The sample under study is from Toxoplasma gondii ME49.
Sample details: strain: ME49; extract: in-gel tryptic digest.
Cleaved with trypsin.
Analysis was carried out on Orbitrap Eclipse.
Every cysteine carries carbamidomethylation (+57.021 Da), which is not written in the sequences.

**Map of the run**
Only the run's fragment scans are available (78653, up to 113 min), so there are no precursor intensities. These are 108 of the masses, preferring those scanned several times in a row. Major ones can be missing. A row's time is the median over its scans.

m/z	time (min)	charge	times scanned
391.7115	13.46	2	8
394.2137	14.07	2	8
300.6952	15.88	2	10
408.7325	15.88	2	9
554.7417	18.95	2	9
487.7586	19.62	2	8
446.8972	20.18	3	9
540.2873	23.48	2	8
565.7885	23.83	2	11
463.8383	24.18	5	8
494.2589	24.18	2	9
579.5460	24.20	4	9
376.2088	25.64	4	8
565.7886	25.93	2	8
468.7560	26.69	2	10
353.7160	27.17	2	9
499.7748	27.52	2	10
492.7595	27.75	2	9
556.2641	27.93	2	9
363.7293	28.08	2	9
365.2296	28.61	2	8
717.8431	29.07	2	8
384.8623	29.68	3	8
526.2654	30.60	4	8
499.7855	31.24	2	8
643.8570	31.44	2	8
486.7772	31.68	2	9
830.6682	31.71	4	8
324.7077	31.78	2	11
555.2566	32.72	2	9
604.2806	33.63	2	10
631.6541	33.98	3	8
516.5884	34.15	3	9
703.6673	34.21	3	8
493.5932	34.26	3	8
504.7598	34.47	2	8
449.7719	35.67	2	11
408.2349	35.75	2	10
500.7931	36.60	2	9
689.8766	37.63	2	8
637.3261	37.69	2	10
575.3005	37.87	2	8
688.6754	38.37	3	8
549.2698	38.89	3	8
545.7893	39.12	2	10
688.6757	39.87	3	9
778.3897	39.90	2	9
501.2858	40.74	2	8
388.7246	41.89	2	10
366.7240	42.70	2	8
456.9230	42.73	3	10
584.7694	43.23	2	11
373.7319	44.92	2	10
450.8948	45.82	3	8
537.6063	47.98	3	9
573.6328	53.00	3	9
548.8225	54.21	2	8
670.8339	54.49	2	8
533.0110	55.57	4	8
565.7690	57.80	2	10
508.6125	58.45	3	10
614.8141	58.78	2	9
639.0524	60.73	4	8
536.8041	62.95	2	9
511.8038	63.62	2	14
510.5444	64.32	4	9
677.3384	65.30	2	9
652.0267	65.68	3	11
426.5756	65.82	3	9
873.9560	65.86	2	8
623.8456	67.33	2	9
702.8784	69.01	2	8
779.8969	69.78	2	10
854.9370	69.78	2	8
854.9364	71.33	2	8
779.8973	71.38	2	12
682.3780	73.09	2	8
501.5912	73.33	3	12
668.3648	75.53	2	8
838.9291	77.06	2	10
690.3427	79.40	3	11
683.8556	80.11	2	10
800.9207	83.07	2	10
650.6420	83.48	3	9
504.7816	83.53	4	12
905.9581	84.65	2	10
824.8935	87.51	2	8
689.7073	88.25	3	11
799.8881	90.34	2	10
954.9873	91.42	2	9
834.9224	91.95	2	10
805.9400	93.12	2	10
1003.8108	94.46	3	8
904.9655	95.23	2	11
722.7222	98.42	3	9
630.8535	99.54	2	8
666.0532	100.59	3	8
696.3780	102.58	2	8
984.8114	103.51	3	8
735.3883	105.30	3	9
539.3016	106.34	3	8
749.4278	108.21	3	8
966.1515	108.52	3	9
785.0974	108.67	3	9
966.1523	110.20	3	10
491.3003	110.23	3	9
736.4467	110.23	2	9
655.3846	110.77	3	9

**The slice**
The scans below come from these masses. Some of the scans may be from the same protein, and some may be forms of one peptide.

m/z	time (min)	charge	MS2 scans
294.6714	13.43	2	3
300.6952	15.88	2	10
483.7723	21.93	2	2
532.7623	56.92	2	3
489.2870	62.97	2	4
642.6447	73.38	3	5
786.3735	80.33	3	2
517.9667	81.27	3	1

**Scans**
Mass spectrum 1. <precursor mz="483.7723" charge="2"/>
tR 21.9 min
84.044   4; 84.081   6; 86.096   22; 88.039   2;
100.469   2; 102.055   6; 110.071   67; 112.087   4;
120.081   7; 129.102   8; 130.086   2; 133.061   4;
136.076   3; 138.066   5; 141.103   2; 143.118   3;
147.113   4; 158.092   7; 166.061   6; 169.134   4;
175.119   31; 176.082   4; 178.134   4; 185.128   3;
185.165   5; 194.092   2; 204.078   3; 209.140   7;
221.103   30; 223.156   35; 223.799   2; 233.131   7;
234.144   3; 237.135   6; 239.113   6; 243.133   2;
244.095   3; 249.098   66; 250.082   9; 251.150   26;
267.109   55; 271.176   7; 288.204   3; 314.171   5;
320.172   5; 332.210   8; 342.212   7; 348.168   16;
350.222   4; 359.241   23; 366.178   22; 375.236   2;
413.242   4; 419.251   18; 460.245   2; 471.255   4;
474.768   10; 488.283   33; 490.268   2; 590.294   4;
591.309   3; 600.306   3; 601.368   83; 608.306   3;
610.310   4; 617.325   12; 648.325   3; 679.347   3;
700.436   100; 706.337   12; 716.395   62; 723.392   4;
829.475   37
Suggested sequence: HLVEEALR [99%]
Protein: Uncharacterized protein (TGME49_279380, A0A125YTY2)
Labelled peaks: 84.044 -> immonium E-H2O | 86.096 -> immonium L/I | 102.055 -> immonium E | 110.071 -> immonium H | 112.087 -> immonium R-NH3 | 158.092 -> y1-NH3 | 175.119 -> y1 | 185.128 -> int AL | 223.156 -> a2 | 251.150 -> b2 | 271.176 -> y2-NH3 | 288.204 -> y2 | 314.171 -> int EAL | 332.210 -> b3-H2O | 342.212 -> y3-NH3 | 350.222 -> b3 | 359.241 -> y3 | 471.255 -> y4-NH3 | 474.768 -> precursor-H2O²⁺ | 488.283 -> y4 | 590.294 -> b5-H2O | 600.306 -> y5-NH3 | 608.306 -> b5 | 617.325 -> y5 | 679.347 -> b6 | 716.395 -> y6 | 829.475 -> y7

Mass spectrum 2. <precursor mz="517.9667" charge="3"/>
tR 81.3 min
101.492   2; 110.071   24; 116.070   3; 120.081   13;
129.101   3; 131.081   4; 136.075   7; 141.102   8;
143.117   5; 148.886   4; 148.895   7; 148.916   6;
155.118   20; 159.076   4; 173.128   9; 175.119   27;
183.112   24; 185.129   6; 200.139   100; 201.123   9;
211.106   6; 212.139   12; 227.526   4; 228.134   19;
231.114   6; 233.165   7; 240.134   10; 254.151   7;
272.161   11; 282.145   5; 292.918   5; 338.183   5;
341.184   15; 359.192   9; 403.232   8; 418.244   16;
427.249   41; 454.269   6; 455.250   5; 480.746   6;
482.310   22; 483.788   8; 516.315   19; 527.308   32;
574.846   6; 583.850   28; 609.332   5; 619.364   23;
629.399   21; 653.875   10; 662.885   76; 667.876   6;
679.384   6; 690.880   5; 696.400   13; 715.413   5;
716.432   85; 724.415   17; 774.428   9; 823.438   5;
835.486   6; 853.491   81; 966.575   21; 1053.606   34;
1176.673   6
Suggested sequence: NLSALSLHSLIIDR [99%]
Protein: Tetratricopeptide repeat protein 11, putative (TGME49_263323, A0A125YHR3)
Labelled peaks: 110.071 -> immonium H | 131.081 -> int SA-CO | 159.076 -> int SA | 173.128 -> int LS-CO | 175.119 -> y1 | 183.112 -> int LS-H2O | 185.129 -> int AL | 200.139 -> a2 | 201.123 -> int LS | 211.106 -> b2-NH3 | 228.134 -> b2 | 254.151 -> int LSA-H2O | 272.161 -> int LSA | 338.183 -> int SLH | 359.192 -> int SALS | 403.232 -> y3 | 418.244 -> y7-H2O²⁺ | 427.249 -> y7²⁺ | 483.788 -> y8²⁺ | 516.315 -> y4 | 527.308 -> y9²⁺ | 574.846 -> y10-H2O²⁺ | 583.850 -> y10²⁺ | 619.364 -> y11²⁺ | 629.399 -> y5 | 653.875 -> y12-H2O²⁺ | 662.885 -> y12²⁺ | 716.432 -> y6 | 835.486 -> y7-H2O | 853.491 -> y7 | 966.575 -> y8 | 1053.606 -> y9

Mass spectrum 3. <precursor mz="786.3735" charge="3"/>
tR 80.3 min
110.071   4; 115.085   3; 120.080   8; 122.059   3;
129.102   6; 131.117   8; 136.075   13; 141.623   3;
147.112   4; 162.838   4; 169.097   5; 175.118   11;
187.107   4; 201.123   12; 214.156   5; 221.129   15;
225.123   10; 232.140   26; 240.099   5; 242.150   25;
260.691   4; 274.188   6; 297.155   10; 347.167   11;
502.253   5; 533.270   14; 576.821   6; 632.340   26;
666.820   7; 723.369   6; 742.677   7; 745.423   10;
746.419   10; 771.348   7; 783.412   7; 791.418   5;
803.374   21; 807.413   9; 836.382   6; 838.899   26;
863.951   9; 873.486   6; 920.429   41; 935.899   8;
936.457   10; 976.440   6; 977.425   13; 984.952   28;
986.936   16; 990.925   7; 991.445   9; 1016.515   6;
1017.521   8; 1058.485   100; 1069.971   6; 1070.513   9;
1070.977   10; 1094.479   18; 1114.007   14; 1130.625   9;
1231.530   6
Suggested sequence: LQFEYACLLSCSPNRDEVR [99%]
Protein: Tetratricopeptide repeat protein 11, putative (TGME49_263323, A0A125YHR3)
Labelled peaks: 120.080 -> immonium F | 136.075 -> immonium Y | 175.118 -> y1 | 201.123 -> int LS | 214.156 -> a2 | 225.123 -> b2-NH3 | 242.150 -> b2 | 274.188 -> y2 | 666.820 -> y11²⁺ | 723.369 -> y12²⁺ | 803.374 -> y13²⁺ | 838.899 -> y14²⁺ | 920.429 -> b15²⁺ | 976.440 -> y16-NH3²⁺ | 984.952 -> y16²⁺ | 1058.485 -> y17²⁺ | 1114.007 -> y18-NH3²⁺

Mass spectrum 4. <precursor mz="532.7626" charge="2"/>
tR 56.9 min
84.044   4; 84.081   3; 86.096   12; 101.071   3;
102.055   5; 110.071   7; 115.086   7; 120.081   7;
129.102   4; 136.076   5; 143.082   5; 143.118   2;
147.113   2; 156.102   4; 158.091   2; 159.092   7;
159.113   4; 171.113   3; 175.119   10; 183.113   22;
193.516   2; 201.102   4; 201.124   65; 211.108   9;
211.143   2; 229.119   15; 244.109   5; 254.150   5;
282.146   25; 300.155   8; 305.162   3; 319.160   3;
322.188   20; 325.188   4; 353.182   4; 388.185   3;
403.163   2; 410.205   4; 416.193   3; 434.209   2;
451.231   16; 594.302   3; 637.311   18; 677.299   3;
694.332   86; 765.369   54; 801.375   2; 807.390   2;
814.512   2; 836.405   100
Suggested sequence: EVAAGWEFR [99%]
Protein: Cytochrome b (MT-CYB, O20672)
Labelled peaks: 84.044 -> immonium E-H2O | 102.055 -> a1 | 115.086 -> int AA-CO | 120.081 -> immonium F | 143.082 -> int AA | 143.118 -> int VA-CO | 158.091 -> y1-NH3 | 159.092 -> immonium W | 171.113 -> int VA | 175.119 -> y1 | 201.124 -> a2 | 211.108 -> b2-H2O | 229.119 -> b2 | 244.109 -> int GW | 282.146 -> b3-H2O | 300.155 -> b3 | 305.162 -> y2-NH3 | 319.160 -> y4²⁺ | 322.188 -> y2 | 353.182 -> b4-H2O | 410.205 -> b5-H2O | 434.209 -> y3-NH3 | 451.231 -> y3 | 637.311 -> y4 | 677.299 -> y5-NH3 | 694.332 -> y5 | 765.369 -> y6 | 836.405 -> y7

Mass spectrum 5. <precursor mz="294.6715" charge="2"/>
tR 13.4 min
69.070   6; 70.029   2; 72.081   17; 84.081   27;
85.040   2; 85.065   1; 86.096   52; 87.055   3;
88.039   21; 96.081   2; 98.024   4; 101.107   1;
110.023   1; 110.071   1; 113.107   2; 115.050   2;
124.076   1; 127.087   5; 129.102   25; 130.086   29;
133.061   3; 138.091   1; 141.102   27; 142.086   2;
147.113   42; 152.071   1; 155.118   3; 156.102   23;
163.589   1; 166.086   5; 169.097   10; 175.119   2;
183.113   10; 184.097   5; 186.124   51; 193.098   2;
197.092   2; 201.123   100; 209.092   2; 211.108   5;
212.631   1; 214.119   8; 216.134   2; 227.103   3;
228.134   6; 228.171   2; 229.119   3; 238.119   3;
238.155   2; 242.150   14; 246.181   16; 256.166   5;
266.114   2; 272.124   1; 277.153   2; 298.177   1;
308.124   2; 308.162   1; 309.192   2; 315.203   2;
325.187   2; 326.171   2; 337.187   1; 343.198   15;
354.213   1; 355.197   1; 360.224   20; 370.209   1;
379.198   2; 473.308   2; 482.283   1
Suggested sequence: unknown

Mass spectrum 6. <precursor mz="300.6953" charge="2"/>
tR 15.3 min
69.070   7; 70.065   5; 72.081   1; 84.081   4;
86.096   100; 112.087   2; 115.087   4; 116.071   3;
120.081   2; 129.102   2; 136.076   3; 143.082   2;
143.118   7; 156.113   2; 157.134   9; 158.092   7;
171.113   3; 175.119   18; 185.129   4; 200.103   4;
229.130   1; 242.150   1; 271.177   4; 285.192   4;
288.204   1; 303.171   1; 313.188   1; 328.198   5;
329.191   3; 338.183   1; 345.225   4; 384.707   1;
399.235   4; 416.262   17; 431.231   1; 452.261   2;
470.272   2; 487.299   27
Suggested sequence: unidentified

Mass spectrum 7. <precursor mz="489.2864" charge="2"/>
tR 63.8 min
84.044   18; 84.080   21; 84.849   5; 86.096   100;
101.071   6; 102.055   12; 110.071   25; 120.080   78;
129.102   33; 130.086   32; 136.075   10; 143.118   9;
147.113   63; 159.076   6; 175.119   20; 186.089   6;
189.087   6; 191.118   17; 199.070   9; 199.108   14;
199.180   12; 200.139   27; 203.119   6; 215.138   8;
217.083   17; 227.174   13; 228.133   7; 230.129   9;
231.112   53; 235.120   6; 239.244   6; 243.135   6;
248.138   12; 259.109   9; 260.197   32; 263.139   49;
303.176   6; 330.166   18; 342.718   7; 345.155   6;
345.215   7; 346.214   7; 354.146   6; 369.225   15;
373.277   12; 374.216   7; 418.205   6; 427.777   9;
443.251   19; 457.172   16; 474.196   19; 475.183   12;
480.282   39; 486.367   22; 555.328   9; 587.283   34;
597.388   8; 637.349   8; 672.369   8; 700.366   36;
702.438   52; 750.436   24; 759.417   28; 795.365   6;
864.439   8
Suggested sequence: QFSELLIK [95%]
Protein: Uncharacterized protein (TGME49_279380, A0A125YTY2)
Labelled peaks: 84.044 -> immonium E-H2O | 84.080 -> immonium K-NH3 | 86.096 -> immonium L/I | 101.071 -> a1 | 102.055 -> immonium E | 120.080 -> immonium F | 129.102 -> y1-H2O | 130.086 -> y1-NH3 | 147.113 -> y1 | 189.087 -> int SE-CO | 199.070 -> int SE-H2O | 199.180 -> int LL-CO | 215.138 -> int EL-CO | 217.083 -> int SE | 227.174 -> int LL | 243.135 -> int EL | 248.138 -> a2 | 259.109 -> b2-NH3 | 260.197 -> y2 | 330.166 -> int SEL | 342.718 -> y6-H2O²⁺ | 345.155 -> b3-H2O | 373.277 -> y3 | 443.251 -> int SELL | 474.196 -> b4-H2O | 475.183 -> b4-NH3 | 480.282 -> precursor-H2O²⁺ | 486.367 -> y4 | 587.283 -> b5-H2O | 700.366 -> b6-H2O | 702.438 -> y6

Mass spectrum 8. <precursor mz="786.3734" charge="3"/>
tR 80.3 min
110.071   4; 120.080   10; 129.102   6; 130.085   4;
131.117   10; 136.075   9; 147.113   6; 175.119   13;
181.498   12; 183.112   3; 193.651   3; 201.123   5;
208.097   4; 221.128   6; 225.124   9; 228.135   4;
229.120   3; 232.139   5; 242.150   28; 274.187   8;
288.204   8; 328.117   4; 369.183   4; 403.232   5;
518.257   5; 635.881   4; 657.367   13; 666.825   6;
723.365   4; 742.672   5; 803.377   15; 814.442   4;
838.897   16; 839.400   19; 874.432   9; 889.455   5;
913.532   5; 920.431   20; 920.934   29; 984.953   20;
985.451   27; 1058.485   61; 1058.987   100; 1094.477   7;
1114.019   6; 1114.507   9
The same precursor as scan 3 and at about the same time. Recurring here: that scan's y1, y2, y11²⁺, y12²⁺, y13²⁺, y14²⁺, y16²⁺ and y17²⁺.
Suggested sequence: LQFEYACLLSCSPNRDEVR [99%]
Protein: Tetratricopeptide repeat protein 11, putative (TGME49_263323, A0A125YHR3)
Labelled peaks: 120.080 -> immonium F | 136.075 -> immonium Y | 175.119 -> y1 | 183.112 -> int LS-H2O | 201.123 -> int LS | 225.124 -> b2-NH3 | 229.120 -> int EV | 242.150 -> b2 | 274.187 -> y2 | 403.232 -> y3 | 518.257 -> b4 | 666.825 -> y11²⁺ | 723.365 -> y12²⁺ | 803.377 -> y13²⁺ | 838.897 -> y14²⁺ | 839.400 -> y14²⁺ isotope | 920.431 -> b15²⁺ | 920.934 -> b15²⁺ isotope | 984.953 -> y16²⁺ | 985.451 -> y16²⁺ isotope | 1058.485 -> y17²⁺ | 1058.987 -> y17²⁺ isotope | 1114.507 -> y9-H2O

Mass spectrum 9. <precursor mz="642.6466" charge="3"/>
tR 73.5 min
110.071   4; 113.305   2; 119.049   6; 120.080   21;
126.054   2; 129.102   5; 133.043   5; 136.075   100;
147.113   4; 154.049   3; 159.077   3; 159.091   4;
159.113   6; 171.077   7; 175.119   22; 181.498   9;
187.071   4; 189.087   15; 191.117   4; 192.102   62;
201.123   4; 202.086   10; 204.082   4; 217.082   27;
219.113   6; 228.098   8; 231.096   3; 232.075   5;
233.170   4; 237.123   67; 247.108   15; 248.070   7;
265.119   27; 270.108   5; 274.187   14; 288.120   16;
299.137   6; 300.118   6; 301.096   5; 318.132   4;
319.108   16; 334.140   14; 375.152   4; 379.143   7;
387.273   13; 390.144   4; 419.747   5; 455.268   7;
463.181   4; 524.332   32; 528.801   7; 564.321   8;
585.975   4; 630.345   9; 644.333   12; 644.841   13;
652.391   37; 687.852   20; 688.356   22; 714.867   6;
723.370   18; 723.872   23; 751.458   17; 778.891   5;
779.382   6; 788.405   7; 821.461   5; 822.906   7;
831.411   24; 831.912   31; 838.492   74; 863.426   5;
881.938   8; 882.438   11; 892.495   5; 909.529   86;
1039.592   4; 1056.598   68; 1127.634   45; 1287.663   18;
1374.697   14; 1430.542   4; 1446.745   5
Suggested sequence: YTSEASCAFASVQHLVR [99%]
Protein: Cytochrome b (MT-CYB, O20672)
Labelled peaks: 110.071 -> immonium H | 120.080 -> immonium F | 133.043 -> immonium C(cam) | 136.075 -> immonium Y | 159.077 -> int AS | 171.077 -> int TS-H2O | 175.119 -> y1 | 189.087 -> int TS | 191.117 -> int AF-CO | 204.082 -> int CA-CO | 217.082 -> int SE | 219.113 -> int AF | 232.075 -> int CA | 237.123 -> a2 | 247.108 -> b2-H2O | 248.070 -> int SC | 265.119 -> b2 | 270.108 -> int SEA-H2O | 274.187 -> y2 | 288.120 -> int SEA | 300.118 -> int TSE-H2O | 301.096 -> int ASC-H2O | 318.132 -> int TSE | 319.108 -> int ASC | 334.140 -> b3-H2O | 375.152 -> int SEAS | 379.143 -> int CAF | 387.273 -> y3 | 390.144 -> int ASCA | 419.747 -> y7²⁺ | 455.268 -> y8²⁺ | 463.181 -> b4-H2O | 524.332 -> y4 | 528.801 -> y9²⁺ | 564.321 -> y10²⁺ | 644.333 -> y11²⁺ | 644.841 -> y11²⁺ isotope | 652.391 -> y5 | 687.852 -> y12²⁺ | 688.356 -> y12²⁺ isotope | 723.370 -> y13²⁺ | 723.872 -> y13²⁺ isotope | 751.458 -> y6 | 778.891 -> y14-H2O²⁺ | 779.382 -> y14-NH3²⁺ | 821.461 -> y7-NH3 | 831.411 -> y15²⁺ | 831.912 -> y15²⁺ isotope | 838.492 -> y7 | 881.938 -> y16²⁺ | 882.438 -> y16²⁺ isotope | 892.495 -> y8-NH3 | 909.529 -> y8 | 1056.598 -> y9 | 1127.634 -> y10 | 1287.663 -> y11 | 1374.697 -> y12

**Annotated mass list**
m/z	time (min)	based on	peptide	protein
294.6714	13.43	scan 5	no label	-
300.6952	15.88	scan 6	no label	-
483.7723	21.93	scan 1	HLVEEALR	Uncharacterized protein (A0A125YTY2)
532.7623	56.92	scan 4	EVAAGWEFR	MT-CYB
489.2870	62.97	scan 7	QFSELLIK	Uncharacterized protein (A0A125YTY2)
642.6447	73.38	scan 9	YTSEASCAFASVQHLVR	MT-CYB
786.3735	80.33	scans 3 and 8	LQFEYACLLSCSPNRDEVR	Tetratricopeptide repeat protein 11, putative (A0A125YHR3)
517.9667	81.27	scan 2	NLSALSLHSLIIDR	Tetratricopeptide repeat protein 11, putative (A0A125YHR3)

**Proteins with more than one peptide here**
- Scans 1 and 7: 2 peptides of Uncharacterized protein (TGME49_279380, A0A125YTY2). These scans cover residues 187-194 and 271-278 of its 320 residues.
- Scans 2, 3 and 8: 2 peptides of Tetratricopeptide repeat protein 11, putative (TGME49_263323, A0A125YHR3). These scans cover residues 32-50 and 100-113 of its 144 residues.
- Scans 4 and 9: 2 peptides of Cytochrome b (MT-CYB, O20672). These scans cover residues 54-79 of its 368 residues.